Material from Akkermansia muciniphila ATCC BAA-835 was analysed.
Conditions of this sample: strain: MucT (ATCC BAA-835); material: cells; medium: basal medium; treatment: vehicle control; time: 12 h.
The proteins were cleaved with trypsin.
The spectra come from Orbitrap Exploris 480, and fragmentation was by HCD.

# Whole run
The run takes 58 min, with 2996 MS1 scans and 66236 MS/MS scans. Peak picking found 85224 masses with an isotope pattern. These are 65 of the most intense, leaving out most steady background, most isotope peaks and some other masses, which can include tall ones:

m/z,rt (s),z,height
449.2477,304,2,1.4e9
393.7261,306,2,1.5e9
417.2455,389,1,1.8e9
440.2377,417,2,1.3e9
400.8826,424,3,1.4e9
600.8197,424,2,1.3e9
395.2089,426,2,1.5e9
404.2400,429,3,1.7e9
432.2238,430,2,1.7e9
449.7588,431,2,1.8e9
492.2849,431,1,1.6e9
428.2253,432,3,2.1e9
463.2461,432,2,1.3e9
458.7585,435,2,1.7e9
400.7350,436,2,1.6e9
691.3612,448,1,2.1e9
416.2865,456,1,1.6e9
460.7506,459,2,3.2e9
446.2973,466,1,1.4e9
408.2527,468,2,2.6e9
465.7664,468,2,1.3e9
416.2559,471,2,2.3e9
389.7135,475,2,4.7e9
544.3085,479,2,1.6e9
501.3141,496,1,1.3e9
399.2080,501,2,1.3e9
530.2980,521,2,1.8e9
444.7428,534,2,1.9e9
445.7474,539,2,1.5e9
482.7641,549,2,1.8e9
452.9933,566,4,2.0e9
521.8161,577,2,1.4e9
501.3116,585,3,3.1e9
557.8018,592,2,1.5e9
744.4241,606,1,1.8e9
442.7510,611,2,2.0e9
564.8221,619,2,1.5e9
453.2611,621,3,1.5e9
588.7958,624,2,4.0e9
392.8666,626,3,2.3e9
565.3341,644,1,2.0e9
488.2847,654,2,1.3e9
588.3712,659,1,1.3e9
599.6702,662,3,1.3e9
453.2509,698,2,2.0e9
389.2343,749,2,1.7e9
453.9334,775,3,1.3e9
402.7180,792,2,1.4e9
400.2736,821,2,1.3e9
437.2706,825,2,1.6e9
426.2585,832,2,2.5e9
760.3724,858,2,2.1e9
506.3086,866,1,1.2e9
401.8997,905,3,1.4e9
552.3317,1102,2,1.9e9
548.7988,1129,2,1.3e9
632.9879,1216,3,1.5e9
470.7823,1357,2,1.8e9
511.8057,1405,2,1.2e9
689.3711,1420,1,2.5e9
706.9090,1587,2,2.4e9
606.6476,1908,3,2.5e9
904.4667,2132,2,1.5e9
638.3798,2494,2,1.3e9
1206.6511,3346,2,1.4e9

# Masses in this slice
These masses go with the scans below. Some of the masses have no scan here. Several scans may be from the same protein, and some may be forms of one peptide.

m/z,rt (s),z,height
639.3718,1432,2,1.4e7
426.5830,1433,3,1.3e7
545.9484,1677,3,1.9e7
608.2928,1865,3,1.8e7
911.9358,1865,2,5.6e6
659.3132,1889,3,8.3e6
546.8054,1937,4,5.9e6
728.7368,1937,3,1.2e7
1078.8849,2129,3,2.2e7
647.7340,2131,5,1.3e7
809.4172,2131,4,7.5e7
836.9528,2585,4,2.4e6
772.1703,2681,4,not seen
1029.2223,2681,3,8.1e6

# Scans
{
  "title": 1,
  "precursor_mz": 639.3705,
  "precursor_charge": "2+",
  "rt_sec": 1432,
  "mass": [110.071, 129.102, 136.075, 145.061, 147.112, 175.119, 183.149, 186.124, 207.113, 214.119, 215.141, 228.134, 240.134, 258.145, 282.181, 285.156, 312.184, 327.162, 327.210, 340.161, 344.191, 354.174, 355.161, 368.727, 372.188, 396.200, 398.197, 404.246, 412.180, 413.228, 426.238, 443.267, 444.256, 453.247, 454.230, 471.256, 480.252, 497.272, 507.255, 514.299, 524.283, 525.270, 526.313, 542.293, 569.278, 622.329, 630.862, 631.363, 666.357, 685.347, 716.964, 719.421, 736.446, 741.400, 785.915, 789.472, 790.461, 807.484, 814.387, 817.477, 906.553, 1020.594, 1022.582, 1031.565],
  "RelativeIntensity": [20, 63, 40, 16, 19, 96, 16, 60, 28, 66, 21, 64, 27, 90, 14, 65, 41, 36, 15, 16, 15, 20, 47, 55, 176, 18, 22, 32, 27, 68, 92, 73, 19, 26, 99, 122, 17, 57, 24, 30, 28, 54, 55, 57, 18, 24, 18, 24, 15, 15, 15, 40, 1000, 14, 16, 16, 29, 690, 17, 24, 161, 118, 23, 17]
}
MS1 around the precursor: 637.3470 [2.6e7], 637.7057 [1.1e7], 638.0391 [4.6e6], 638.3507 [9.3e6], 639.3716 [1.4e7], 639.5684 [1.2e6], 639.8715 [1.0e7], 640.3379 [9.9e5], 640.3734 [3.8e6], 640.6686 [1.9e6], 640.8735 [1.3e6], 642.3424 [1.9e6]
Fragment matches: 175.119 is y1 | 413.228 is y3 | 526.313 is y4 | 736.446 is y6 | 368.727 is y6^2+ | 807.484 is y7 | 404.246 is y7^2+ | 906.553 is y8 | 1020.594 is y9 | 145.061 is b2 | 258.145 is b3 | 372.188 is b4 | 471.256 is b5 | 542.293 is b6 | 396.200 is y3-17 | 719.421 is y6-17 | 789.472 is y7-18 | 790.461 is y7-17 | 240.134 is b3-18 | 354.174 is b4-18 | 355.161 is b4-17 | 453.247 is b5-18 | 454.230 is b5-17 | 524.283 is b6-18 | 525.270 is b6-17 | 344.191 is a4 | 514.299 is a6 | 630.862 is prec-17^2+ | 186.124 is int(NV-28) | 214.119 is int(NV) | 215.141 is int(IT) | 228.134 is int(LN) | 282.181 is int(API) | 285.156 is int(GLN) | 110.071 is Imm-H | 631.363 is prec-17^2+ iso1
Ranked matches:
1. SGLNVAPIITHR: 0.99

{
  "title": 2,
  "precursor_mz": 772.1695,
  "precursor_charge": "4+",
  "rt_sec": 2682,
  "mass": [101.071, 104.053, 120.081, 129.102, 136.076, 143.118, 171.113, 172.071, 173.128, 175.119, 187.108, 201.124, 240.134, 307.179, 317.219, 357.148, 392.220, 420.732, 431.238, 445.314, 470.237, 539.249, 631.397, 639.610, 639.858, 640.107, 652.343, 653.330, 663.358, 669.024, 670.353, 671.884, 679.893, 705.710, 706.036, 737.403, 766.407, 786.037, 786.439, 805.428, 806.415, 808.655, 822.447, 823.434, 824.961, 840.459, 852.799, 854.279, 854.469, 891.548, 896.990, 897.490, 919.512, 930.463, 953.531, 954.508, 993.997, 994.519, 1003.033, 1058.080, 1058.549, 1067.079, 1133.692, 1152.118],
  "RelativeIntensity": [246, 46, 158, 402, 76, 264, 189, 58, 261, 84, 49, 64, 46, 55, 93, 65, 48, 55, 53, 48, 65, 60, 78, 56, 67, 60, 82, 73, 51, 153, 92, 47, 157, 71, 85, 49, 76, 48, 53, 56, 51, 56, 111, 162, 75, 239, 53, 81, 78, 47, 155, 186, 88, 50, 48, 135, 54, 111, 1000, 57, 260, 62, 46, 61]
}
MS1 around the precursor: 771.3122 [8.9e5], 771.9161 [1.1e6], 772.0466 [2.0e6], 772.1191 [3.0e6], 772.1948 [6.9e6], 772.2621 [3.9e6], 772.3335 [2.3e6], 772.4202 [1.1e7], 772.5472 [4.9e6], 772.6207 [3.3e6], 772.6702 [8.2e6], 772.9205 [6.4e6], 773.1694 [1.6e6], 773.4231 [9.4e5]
Fragment matches: 317.219 is y3 | 445.314 is y4 | 631.397 is y5 | 891.548 is y7 | 1133.692 is y9 | 824.961 is y13^2+ | 896.990 is y15^2+ | 954.508 is y16^2+ | 1003.033 is y17^2+ | 669.024 is y17^3+ | 1152.118 is y20^2+ | 172.071 is b2 | 357.148 is b4 | 470.237 is b5 | 670.353 is b7 | 840.459 is b9 | 129.102 is y1-18 | 994.519 is y17-17^2+ | 1058.549 is y18-17^2+ | 652.343 is b7-18 | 653.330 is b7-17 | 766.407 is b8-17 | 822.447 is b9-18 | 823.434 is b9-17 | 143.118 is int(LG-28) | 171.113 is int(LG) | 173.128 is int(IS-28) | 201.124 is int(IS) | 101.071 is Imm-Q | 120.081 is Imm-F | 897.490 is y15^2+ iso1
Ranked matches:
1. NGANISLLGIQPDGSSIEWNKFIWKGLK: 0.99

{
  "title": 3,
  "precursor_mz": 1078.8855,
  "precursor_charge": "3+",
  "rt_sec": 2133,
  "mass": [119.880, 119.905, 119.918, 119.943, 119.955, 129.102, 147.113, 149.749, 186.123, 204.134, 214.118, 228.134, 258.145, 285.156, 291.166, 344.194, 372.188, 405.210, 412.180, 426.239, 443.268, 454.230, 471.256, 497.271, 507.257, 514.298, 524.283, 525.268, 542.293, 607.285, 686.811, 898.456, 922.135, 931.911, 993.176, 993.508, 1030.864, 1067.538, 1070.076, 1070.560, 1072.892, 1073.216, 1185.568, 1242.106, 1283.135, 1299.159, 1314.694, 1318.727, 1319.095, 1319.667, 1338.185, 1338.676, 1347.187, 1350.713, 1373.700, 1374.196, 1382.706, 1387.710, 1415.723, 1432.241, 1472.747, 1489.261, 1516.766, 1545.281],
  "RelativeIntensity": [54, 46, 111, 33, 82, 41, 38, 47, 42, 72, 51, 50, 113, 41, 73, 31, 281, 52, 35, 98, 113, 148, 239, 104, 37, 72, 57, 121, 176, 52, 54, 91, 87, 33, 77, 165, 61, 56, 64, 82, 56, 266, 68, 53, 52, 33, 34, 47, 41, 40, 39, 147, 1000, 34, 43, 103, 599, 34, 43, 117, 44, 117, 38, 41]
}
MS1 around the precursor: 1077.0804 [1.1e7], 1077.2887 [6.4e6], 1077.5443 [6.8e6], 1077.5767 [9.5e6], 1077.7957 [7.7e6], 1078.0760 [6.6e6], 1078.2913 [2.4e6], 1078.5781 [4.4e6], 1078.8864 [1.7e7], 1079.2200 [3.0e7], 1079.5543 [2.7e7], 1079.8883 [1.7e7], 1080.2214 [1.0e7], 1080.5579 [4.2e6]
Relative to scan 1, the neutral mass is about 1956.91 Da heavier. The peaks in common include that scan's b3, b4, b5 and b6. Shifted by that mass, divided by the ion's charge: that scan's y6^2+ to 1347.187 (y23^2+ here), y7^2+ to 1382.706 (y24^2+ here).
Fragment matches: 147.113 is y1 | 204.134 is y2 | 291.166 is y3 | 405.210 is y4 | 607.285 is y6 | 686.811 is y12^2+ | 931.911 is y16^2+ | 1185.568 is y20^2+ | 1242.106 is y21^2+ | 1347.187 is y23^2+ | 1382.706 is y24^2+ | 1432.241 is y25^2+ | 1489.261 is y26^2+ | 993.176 is y26^3+ | 1030.864 is y27^3+ | 258.145 is b3 | 372.188 is b4 | 471.256 is b5 | 542.293 is b6 | 1314.694 is b23^2+ | 1415.723 is b25^2+ | 1472.747 is b26^2+ | 129.102 is y1-18 | 186.123 is y2-18 | 1338.185 is y23-18^2+ | 1338.676 is y23-17^2+ | 1373.700 is y24-18^2+ | 1374.196 is y24-17^2+ | 454.230 is b5-17 | 524.283 is b6-18 | 525.268 is b6-17 | 344.194 is a4 | 514.298 is a6 | 1072.892 is prec-18^3+ | 1073.216 is prec-17^3+ | 214.118 is int(NV) | 228.134 is int(LN) | 285.156 is int(GLN) | 993.508 is y26^3+ iso1
Ranked matches:
1. SGLNVAPIITHRLPYTEFREGFEAMNSGK: 0.90

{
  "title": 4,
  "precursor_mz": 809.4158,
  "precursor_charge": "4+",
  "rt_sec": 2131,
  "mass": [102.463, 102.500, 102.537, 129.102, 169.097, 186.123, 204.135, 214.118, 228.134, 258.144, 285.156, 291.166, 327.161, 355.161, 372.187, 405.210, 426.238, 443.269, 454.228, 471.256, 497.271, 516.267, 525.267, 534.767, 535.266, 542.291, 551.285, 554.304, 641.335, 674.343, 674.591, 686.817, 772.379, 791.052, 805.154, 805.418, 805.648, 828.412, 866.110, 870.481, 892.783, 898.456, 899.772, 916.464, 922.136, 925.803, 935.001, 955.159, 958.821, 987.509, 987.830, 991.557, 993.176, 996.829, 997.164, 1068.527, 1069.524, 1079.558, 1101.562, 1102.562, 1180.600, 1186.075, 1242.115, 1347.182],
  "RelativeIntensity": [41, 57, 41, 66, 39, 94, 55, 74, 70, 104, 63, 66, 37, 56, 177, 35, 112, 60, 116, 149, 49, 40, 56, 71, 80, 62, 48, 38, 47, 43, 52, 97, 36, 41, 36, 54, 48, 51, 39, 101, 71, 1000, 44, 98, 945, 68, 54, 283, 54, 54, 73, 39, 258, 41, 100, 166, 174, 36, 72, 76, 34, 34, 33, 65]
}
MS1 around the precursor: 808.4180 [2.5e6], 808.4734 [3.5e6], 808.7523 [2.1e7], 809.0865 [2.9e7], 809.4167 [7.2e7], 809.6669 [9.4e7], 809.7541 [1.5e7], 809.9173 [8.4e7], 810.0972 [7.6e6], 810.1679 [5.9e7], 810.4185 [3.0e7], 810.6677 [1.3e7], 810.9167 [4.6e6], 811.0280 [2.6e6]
Same neutral mass as scan 3, in a different charge state and at about the same time. Recurring here: scan 3's b6, y2, y3, y4, y12^2+, y21^2+, y23^2+ and y26^3+.
Fragment matches: 204.135 is y2 | 291.166 is y3 | 405.210 is y4 | 686.817 is y12^2+ | 1242.115 is y21^2+ | 828.412 is y21^3+ | 866.110 is y22^3+ | 1347.182 is y23^2+ | 898.456 is y23^3+ | 922.136 is y24^3+ | 955.159 is y25^3+ | 993.176 is y26^3+ | 258.144 is b3 | 372.187 is b4 | 471.256 is b5 | 542.291 is b6 | 129.102 is y1-18 | 186.123 is y2-18 | 355.161 is b4-17 | 454.228 is b5-17 | 525.267 is b6-17 | 805.154 is prec-17^4+ | 169.097 is int(AP) | 214.118 is int(NV) | 228.134 is int(LN) | 285.156 is int(GLN)
Ranked matches:
1. SGLNVAPIITHRLPYTEFREGFEAMNSGK: 0.90
Likely co-fragmented peptide: TDVLKVMNEAIAAPAQMSPNAPR (3+), giving 554.304 is y5 | 641.335 is y6 | 772.379 is y7 | 1068.527 is y10 | 1101.562 is b10

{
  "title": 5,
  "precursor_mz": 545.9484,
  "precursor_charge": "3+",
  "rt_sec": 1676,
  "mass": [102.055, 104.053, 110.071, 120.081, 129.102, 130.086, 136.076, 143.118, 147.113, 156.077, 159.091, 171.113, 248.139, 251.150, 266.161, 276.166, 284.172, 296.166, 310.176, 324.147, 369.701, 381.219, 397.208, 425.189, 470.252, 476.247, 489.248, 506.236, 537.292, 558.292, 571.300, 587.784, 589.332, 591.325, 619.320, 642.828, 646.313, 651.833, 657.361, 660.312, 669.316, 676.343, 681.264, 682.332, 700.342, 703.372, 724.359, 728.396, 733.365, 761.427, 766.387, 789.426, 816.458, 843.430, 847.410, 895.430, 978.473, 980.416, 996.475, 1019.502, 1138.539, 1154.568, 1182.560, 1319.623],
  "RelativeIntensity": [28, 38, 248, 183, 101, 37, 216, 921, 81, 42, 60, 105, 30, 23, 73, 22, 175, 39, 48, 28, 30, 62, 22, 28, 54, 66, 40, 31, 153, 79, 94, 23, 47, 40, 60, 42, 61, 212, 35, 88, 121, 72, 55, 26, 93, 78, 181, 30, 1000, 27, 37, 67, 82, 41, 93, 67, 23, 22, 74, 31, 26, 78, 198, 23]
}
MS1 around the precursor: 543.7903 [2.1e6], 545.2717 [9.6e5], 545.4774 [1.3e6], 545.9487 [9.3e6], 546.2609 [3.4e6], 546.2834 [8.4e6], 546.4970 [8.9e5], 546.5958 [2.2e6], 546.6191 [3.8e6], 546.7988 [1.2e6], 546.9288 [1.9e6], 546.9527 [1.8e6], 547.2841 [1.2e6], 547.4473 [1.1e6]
Fragment matches: 147.113 is y1 | 284.172 is y2 | 470.252 is y3 | 571.300 is y4 | 700.342 is y5 | 847.410 is y6 | 651.833 is y10^2+ | 733.365 is y11^2+ | 489.248 is y11^3+ | 171.113 is b2 | 676.343 is b6 | 789.426 is b7 | 129.102 is y1-18 | 130.086 is y1-17 | 266.161 is y2-18 | 682.332 is y5-18 | 642.828 is y10-18^2+ | 724.359 is y11-18^2+ | 143.118 is a2 | 761.427 is a7 | 324.147 is int(WH) | 506.236 is int(YGRE) | 102.055 is Imm-E | 110.071 is Imm-H | 120.081 is Imm-F | 136.076 is Imm-Y | 159.091 is Imm-W
Ranked matches:
1. GIYGREIFETWHK: 0.99

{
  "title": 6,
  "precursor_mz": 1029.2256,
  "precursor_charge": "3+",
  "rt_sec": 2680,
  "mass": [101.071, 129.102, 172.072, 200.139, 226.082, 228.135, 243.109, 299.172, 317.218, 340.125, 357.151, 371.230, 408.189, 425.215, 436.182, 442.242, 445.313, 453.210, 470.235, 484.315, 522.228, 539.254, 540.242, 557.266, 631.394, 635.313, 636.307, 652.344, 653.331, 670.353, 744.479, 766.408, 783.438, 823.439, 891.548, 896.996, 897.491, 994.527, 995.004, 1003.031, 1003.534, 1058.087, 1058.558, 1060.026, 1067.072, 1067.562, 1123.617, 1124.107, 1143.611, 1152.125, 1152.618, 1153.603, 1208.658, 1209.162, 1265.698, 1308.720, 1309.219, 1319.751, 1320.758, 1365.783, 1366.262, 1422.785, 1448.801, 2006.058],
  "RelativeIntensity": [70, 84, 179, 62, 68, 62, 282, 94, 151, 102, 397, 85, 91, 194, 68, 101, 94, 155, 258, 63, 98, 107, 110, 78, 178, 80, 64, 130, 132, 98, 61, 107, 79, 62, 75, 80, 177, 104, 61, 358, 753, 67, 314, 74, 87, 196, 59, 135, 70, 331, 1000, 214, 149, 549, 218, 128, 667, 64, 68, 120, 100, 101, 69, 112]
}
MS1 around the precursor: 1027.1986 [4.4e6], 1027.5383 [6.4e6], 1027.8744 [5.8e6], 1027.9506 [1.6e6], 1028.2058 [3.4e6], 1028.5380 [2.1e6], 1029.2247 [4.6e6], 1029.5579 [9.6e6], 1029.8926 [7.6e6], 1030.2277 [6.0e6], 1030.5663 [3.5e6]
The same neutral mass as scan 2, in a different charge state and at about the same time. Shared peaks include scan 2's b7, y3, y4, y5, y7, y15^2+, y17^2+ and y20^2+.
Fragment matches: 317.218 is y3 | 445.313 is y4 | 631.394 is y5 | 744.479 is y6 | 891.548 is y7 | 1319.751 is y10 | 1448.801 is y11 | 896.996 is y15^2+ | 1003.031 is y17^2+ | 1067.072 is y18^2+ | 1123.617 is y19^2+ | 1152.125 is y20^2+ | 1208.658 is y21^2+ | 1308.720 is y23^2+ | 172.072 is b2 | 243.109 is b3 | 357.151 is b4 | 470.235 is b5 | 557.266 is b6 | 670.353 is b7 | 783.438 is b8 | 129.102 is y1-18 | 994.527 is y17-17^2+ | 1058.558 is y18-17^2+ | 1143.611 is y20-17^2+ | 226.082 is b3-17 | 340.125 is b4-17 | 453.210 is b5-17 | 539.254 is b6-18 | 540.242 is b6-17 | 652.344 is b7-18 | 653.331 is b7-17 | 766.408 is b8-17 | 823.439 is b9-17 | 442.242 is a5 | 200.139 is int(NI-28) | 228.135 is int(NI) | 299.172 is int(ANI) | 371.230 is int(SLLG) | 101.071 is Imm-Q | 1003.534 is y17^2+ iso1 | 1320.758 is y10 iso1
Ranked matches:
1. NGANISLLGIQPDGSSIEWNKFIWKGLK: 0.99

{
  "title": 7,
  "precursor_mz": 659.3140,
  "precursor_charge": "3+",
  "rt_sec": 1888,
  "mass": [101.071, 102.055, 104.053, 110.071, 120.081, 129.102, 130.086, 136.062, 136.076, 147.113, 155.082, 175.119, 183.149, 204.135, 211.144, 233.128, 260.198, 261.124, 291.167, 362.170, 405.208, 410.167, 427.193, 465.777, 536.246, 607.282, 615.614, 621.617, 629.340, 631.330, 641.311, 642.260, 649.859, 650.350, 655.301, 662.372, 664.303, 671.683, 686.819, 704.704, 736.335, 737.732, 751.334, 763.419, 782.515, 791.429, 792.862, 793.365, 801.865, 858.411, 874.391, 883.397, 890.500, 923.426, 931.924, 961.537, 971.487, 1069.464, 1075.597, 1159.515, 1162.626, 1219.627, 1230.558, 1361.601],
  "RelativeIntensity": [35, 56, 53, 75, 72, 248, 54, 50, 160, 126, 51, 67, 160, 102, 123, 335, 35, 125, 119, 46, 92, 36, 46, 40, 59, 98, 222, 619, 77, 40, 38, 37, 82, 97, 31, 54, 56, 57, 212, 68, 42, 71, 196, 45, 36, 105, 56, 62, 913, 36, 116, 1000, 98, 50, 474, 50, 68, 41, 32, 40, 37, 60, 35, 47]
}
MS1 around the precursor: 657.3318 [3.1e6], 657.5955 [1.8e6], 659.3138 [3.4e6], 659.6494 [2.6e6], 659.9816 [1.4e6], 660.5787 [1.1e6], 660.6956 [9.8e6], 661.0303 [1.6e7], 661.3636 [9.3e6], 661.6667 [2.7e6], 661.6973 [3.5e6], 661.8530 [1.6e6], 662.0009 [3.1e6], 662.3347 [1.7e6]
Relative to scan 4, the neutral mass is about 1258.71 Da lighter. Recurring here: that scan's y2, y3, y4 and y12^2+.
Fragment matches: 147.113 is y1 | 204.135 is y2 | 291.167 is y3 | 405.208 is y4 | 536.246 is y5 | 607.282 is y6 | 736.335 is y7 | 883.397 is y8 | 1069.464 is y10 | 686.819 is y12^2+ | 751.334 is y13^2+ | 801.865 is y14^2+ | 931.924 is y16^2+ | 621.617 is y16^3+ | 211.144 is b2 | 129.102 is y1-18 | 130.086 is y1-17 | 792.862 is y14-18^2+ | 874.391 is y15-18^2+ | 183.149 is a2 | 233.128 is int(PY-28) | 261.124 is int(PY) | 362.170 is int(PYT) | 102.055 is Imm-E | 104.053 is Imm-M | 120.081 is Imm-F | 136.076 is Imm-Y | 793.365 is y14-18^2+ iso1
Ranked matches:
1. LPYTEFREGFEAMNSGK: 0.99

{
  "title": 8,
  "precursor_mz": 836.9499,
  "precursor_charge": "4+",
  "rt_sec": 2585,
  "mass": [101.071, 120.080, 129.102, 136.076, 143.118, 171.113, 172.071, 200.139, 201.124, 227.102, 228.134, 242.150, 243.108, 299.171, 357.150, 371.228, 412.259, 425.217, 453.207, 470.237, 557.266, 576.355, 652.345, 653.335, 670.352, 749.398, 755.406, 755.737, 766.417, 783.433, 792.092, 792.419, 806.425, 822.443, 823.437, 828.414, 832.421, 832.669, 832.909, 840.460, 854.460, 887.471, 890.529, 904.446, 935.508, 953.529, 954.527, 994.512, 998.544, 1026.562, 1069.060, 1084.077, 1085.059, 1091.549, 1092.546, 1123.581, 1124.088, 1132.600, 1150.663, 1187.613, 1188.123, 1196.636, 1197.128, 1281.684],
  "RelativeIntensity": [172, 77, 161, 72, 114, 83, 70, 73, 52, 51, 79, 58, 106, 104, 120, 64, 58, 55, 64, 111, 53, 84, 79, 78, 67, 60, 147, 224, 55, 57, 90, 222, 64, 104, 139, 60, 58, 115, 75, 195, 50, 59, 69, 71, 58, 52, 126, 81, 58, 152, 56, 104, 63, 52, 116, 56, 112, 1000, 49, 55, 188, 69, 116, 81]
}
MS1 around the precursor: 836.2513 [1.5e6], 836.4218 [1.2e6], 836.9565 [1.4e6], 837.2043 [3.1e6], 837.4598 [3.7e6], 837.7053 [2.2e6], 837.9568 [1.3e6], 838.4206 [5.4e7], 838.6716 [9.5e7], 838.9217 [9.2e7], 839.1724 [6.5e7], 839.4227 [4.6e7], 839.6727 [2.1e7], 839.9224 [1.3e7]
Relative to scan 6, the neutral mass is about 259.12 Da heavier. Shared peaks include scan 6's b2, b3, b4, b5, b6, b7 and b8. Shifted by that mass, divided by the ion's charge: scan 6's y5 to 890.529 (y7 here), y7 to 1150.663 (y9 here), y15^2+ to 1026.562 (y17^2+ here), y17^2+ to 1132.600 (y19^2+ here), y18^2+ to 1196.636 (y20^2+ here).
Fragment matches: 576.355 is y5 | 890.529 is y7 | 1150.663 is y9 | 854.460 is y13^2+ | 954.527 is y15^2+ | 1026.562 is y17^2+ | 1084.077 is y18^2+ | 1132.600 is y19^2+ | 755.406 is y19^3+ | 1196.636 is y20^2+ | 1281.684 is y22^2+ | 172.071 is b2 | 243.108 is b3 | 357.150 is b4 | 470.237 is b5 | 557.266 is b6 | 670.352 is b7 | 783.433 is b8 | 840.460 is b9 | 953.529 is b10 | 129.102 is y1-18 | 1123.581 is y19-18^2+ | 1124.088 is y19-17^2+ | 1187.613 is y20-18^2+ | 1188.123 is y20-17^2+ | 453.207 is b5-17 | 652.345 is b7-18 | 653.335 is b7-17 | 766.417 is b8-17 | 822.443 is b9-18 | 823.437 is b9-17 | 143.118 is int(LG-28) | 171.113 is int(LG) | 200.139 is int(NI-28) | 201.124 is int(IS) | 228.134 is int(NI) | 242.150 is int(IQ) | 299.171 is int(ANI) | 371.228 is int(SLLG) | 101.071 is Imm-Q | 120.080 is Imm-F | 755.737 is y19^3+ iso1 | 1197.128 is y20^2+ iso1
Ranked matches:
1. NGANISLLGIQPDGSSIEWNKFIWKGLKMK: 0.99

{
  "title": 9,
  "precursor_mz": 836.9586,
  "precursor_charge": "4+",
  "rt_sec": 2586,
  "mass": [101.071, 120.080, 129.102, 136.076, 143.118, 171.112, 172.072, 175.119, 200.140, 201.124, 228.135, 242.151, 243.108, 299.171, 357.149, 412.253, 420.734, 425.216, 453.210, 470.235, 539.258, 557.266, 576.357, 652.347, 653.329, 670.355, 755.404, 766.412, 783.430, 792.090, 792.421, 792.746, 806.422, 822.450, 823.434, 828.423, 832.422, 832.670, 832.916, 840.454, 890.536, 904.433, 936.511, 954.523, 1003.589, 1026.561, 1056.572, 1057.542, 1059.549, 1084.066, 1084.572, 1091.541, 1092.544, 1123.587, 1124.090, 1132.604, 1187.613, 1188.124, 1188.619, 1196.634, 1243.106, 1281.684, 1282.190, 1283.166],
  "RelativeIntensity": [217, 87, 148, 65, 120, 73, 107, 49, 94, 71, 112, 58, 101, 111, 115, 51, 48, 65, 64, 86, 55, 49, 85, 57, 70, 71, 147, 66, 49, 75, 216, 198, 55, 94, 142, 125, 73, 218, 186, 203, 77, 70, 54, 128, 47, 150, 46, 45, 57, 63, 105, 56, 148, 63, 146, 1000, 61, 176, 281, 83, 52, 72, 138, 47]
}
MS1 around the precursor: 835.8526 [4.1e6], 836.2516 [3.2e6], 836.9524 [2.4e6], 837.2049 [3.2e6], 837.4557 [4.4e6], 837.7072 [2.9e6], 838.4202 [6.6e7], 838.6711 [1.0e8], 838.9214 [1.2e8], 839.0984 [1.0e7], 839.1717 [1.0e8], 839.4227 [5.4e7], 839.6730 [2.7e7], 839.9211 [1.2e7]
Same precursor as scan 8 and at about the same time. Shared peaks include that scan's y7, y15^2+, y17^2+, y18^2+, y19^2+, y19^3+, y20^2+ and y22^2+.
Fragment matches: 576.357 is y5 | 890.536 is y7 | 954.523 is y15^2+ | 1026.561 is y17^2+ | 1084.066 is y18^2+ | 1132.604 is y19^2+ | 755.404 is y19^3+ | 1196.634 is y20^2+ | 1281.684 is y22^2+ | 172.072 is b2 | 243.108 is b3 | 357.149 is b4 | 470.235 is b5 | 557.266 is b6 | 670.355 is b7 | 783.430 is b8 | 840.454 is b9 | 129.102 is y1-18 | 1123.587 is y19-18^2+ | 1124.090 is y19-17^2+ | 1187.613 is y20-18^2+ | 1188.124 is y20-17^2+ | 453.210 is b5-17 | 539.258 is b6-18 | 652.347 is b7-18 | 653.329 is b7-17 | 766.412 is b8-17 | 822.450 is b9-18 | 823.434 is b9-17 | 936.511 is b10-17 | 143.118 is int(LG-28) | 171.112 is int(LG) | 200.140 is int(NI-28) | 201.124 is int(IS) | 228.135 is int(NI) | 242.151 is int(IQ) | 299.171 is int(ANI) | 412.253 is int(LGIQ) | 101.071 is Imm-Q | 120.080 is Imm-F | 1084.572 is y18^2+ iso1 | 1188.619 is y20-17^2+ iso1 | 1282.190 is y22^2+ iso1
Ranked matches:
1. NGANISLLGIQPDGSSIEWNKFIWKGLKMK: 0.90

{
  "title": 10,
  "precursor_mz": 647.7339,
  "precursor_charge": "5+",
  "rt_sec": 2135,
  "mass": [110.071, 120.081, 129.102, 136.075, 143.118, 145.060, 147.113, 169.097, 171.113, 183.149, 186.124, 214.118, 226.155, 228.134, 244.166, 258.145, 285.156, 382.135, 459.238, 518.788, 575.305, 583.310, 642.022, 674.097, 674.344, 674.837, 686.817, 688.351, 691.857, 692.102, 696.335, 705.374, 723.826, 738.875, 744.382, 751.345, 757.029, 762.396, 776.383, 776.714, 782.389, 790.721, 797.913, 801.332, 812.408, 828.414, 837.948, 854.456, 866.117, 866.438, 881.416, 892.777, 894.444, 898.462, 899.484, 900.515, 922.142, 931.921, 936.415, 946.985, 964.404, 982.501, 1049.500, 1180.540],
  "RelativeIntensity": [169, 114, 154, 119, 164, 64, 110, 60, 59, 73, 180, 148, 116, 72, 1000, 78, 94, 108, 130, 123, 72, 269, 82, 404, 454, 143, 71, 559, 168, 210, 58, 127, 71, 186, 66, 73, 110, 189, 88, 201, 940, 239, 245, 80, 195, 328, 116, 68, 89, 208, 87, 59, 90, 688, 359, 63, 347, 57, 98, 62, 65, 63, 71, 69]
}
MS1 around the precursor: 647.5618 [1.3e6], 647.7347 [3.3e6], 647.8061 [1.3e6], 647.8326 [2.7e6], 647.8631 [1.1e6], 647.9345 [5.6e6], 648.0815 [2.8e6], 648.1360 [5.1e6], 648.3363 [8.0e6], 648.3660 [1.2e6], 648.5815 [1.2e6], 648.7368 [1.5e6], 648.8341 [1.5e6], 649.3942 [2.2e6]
The same neutral mass as scan 4, in a different charge state and at about the same time. The peaks in common include scan 4's b3, y12^2+, y21^3+, y22^3+, y23^3+ and y24^3+.
Fragment matches: 147.113 is y1 | 686.817 is y12^2+ | 751.345 is y13^2+ | 931.921 is y16^2+ | 757.029 is y19^3+ | 790.721 is y20^3+ | 828.414 is y21^3+ | 866.117 is y22^3+ | 898.462 is y23^3+ | 922.142 is y24^3+ | 145.060 is b2 | 258.145 is b3 | 129.102 is y1-18 | 186.124 is y2-18 | 285.156 is int(GLN) | 110.071 is Imm-H | 120.081 is Imm-F | 136.075 is Imm-Y
Ranked matches:
1. SGLNVAPIITHRLPYTEFREGFEAMNSGK: 0.90

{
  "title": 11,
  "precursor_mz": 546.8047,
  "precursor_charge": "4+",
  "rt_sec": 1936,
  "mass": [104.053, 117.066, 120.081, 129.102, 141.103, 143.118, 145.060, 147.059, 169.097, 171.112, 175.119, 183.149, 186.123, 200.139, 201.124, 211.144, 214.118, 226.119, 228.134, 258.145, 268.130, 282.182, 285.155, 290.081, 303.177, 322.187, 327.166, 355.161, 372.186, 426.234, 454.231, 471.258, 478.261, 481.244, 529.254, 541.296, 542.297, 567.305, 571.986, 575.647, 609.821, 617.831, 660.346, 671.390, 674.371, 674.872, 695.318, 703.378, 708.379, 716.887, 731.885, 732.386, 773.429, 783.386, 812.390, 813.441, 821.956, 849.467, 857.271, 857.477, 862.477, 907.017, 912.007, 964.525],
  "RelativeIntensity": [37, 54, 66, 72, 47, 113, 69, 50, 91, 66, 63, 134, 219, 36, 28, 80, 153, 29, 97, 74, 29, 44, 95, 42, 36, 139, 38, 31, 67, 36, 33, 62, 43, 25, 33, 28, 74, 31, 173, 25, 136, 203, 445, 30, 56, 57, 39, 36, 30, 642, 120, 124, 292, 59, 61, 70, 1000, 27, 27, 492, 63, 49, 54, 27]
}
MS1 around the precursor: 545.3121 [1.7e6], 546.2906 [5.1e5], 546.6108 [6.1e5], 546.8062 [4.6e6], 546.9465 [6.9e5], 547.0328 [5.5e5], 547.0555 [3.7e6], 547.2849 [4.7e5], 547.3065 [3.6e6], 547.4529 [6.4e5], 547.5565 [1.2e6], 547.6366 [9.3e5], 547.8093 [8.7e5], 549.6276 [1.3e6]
Against scan 1, the neutral mass is about 906.46 Da heavier. Recurring here: that scan's b2, b3, b4, b5, b6 and y1. Shifted by that mass, divided by the ion's charge: scan 1's y6^2+ to 821.956 (y13^2+ here), y7^2+ to 857.477 (y14^2+ here).
Fragment matches: 175.119 is y1 | 322.187 is y2 | 226.119 is y3^2+ | 812.390 is y6 | 541.296 is y8^2+ | 609.821 is y9^2+ | 660.346 is y10^2+ | 716.887 is y11^2+ | 478.261 is y11^3+ | 773.429 is y12^2+ | 821.956 is y13^2+ | 857.477 is y14^2+ | 571.986 is y14^3+ | 907.017 is y15^2+ | 145.060 is b2 | 258.145 is b3 | 372.186 is b4 | 471.258 is b5 | 542.297 is b6 | 268.130 is y4-17^2+ | 708.379 is y11-17^2+ | 813.441 is y13-17^2+ | 355.161 is b4-17 | 454.231 is b5-17 | 117.066 is a2 | 141.103 is int(AP-28) | 143.118 is int(GL-28) | 169.097 is int(AP) | 171.112 is int(GL) | 183.149 is int(PI-28) | 186.123 is int(NV-28) | 200.139 is int(LN-28) | 211.144 is int(PI) | 214.118 is int(NV) | 228.134 is int(LN) | 282.182 is int(API) | 285.155 is int(GLN) | 120.081 is Imm-F
Ranked matches:
1. SGLNVAPIITHRLPYTEFR: 0.99

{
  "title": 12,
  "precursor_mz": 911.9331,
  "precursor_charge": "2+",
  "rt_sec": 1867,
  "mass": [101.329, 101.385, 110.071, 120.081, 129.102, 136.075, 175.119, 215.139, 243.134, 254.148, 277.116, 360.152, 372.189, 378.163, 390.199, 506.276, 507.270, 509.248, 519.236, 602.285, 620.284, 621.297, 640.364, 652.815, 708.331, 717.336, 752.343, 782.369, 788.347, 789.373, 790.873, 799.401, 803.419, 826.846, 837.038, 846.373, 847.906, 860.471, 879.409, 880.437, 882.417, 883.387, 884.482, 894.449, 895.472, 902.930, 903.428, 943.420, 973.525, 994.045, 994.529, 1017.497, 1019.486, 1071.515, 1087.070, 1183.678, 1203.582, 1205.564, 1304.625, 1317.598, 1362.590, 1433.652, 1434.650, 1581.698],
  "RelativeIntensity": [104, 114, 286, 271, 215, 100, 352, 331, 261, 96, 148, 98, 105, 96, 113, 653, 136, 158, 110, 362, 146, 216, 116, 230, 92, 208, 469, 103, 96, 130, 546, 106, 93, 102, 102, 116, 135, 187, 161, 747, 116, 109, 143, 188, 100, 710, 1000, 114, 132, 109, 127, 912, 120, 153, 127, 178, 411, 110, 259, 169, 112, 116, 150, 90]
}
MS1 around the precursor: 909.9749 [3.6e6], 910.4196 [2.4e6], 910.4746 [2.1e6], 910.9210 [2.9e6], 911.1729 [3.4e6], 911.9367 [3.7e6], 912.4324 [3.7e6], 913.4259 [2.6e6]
Fragment matches: 175.119 is y1 | 506.276 is y4 | 621.297 is y5 | 752.343 is y6 | 880.437 is y7 | 1017.497 is y8 | 509.248 is y8^2+ | 1203.582 is y9 | 602.285 is y9^2+ | 1304.625 is y10 | 652.815 is y10^2+ | 1433.652 is y11 | 717.336 is y11^2+ | 790.873 is y12^2+ | 243.134 is b2 | 390.199 is b3 | 519.236 is b4 | 620.284 is b5 | 943.420 is b7 | 1071.515 is b8 | 1317.598 is b10 | 708.331 is y11-18^2+ | 782.369 is y12-17^2+ | 372.189 is b3-18 | 788.347 is b6-18 | 215.139 is a2 | 902.930 is prec-18^2+ | 903.428 is prec-17^2+ | 277.116 is int(FE) | 360.152 is int(FET-18) | 378.163 is int(FET) | 110.071 is Imm-H | 120.081 is Imm-F | 1434.650 is y11 iso1
Ranked matches:
1. EIFETWHKMDSMIR: 0.99

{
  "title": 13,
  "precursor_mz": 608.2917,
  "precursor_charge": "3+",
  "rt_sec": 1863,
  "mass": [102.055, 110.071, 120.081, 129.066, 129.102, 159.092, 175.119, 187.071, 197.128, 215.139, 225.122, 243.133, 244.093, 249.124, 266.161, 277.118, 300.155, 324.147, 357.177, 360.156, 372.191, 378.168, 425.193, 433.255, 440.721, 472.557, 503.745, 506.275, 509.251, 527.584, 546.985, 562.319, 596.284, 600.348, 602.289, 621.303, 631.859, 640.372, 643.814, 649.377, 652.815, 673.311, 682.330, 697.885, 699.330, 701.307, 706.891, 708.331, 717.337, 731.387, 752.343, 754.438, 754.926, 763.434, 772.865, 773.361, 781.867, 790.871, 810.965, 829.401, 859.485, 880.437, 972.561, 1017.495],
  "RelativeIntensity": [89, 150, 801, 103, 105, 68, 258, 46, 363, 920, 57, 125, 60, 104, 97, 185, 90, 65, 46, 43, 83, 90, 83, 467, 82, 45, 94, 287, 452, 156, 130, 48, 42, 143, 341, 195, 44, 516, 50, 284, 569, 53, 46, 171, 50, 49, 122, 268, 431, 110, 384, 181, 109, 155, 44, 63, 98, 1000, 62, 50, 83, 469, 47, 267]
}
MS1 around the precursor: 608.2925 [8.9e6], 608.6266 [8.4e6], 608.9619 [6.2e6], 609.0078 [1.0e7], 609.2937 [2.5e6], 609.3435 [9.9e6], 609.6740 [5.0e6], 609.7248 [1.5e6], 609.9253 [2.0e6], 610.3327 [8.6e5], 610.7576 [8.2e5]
Same neutral mass as scan 12, at another charge and at about the same time. The peaks in common include that scan's y6, y7, y8, y8^2+, y9^2+, y10^2+, y11^2+ and y12^2+.
Fragment matches: 175.119 is y1 | 506.275 is y4 | 621.303 is y5 | 752.343 is y6 | 880.437 is y7 | 440.721 is y7^2+ | 1017.495 is y8 | 509.251 is y8^2+ | 602.289 is y9^2+ | 652.815 is y10^2+ | 717.337 is y11^2+ | 790.871 is y12^2+ | 527.584 is y12^3+ | 243.133 is b2 | 643.814 is y10-18^2+ | 708.331 is y11-18^2+ | 781.867 is y12-18^2+ | 225.122 is b2-18 | 372.191 is b3-18 | 102.055 is a1 | 215.139 is a2 | 249.124 is int(FE-28) | 266.161 is int(HK) | 277.118 is int(FE) | 324.147 is int(WH) | 360.156 is int(FET-18) | 378.168 is int(FET) | 425.193 is int(TWH) | 110.071 is Imm-H | 120.081 is Imm-F | 159.092 is Imm-W
Ranked matches:
1. EIFETWHKMDSMIR: 0.99

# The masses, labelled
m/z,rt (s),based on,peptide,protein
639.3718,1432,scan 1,SGLNVAPIITHR,tdh
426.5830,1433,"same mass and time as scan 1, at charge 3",SGLNVAPIITHR,tdh
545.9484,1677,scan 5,GIYGREIFETWHK,tdh
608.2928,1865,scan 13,EIFETWHKMDSMIR,tdh
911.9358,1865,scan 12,EIFETWHKMDSMIR,tdh
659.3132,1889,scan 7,LPYTEFREGFEAMNSGK,tdh
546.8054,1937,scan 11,SGLNVAPIITHRLPYTEFR,tdh
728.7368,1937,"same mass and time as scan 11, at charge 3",SGLNVAPIITHRLPYTEFR,tdh
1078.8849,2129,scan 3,SGLNVAPIITHRLPYTEFREGFEAMNSGK,tdh
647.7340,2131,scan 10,SGLNVAPIITHRLPYTEFREGFEAMNSGK,tdh
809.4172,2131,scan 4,SGLNVAPIITHRLPYTEFREGFEAMNSGK,tdh
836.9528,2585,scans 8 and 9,NGANISLLGIQPDGSSIEWNKFIWKGLKMK,tdh
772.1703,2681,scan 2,NGANISLLGIQPDGSSIEWNKFIWKGLK,tdh
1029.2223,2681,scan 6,NGANISLLGIQPDGSSIEWNKFIWKGLK,tdh

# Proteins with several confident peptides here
- Scans 1, 2, 3, 4, 5, 6, 7, 8, 9, 10, 11, 12 and 13: 8 peptides of L-threonine 3-dehydrogenase (tdh, B2UMC7). These scans cover residues 258-335 of its 345 residues.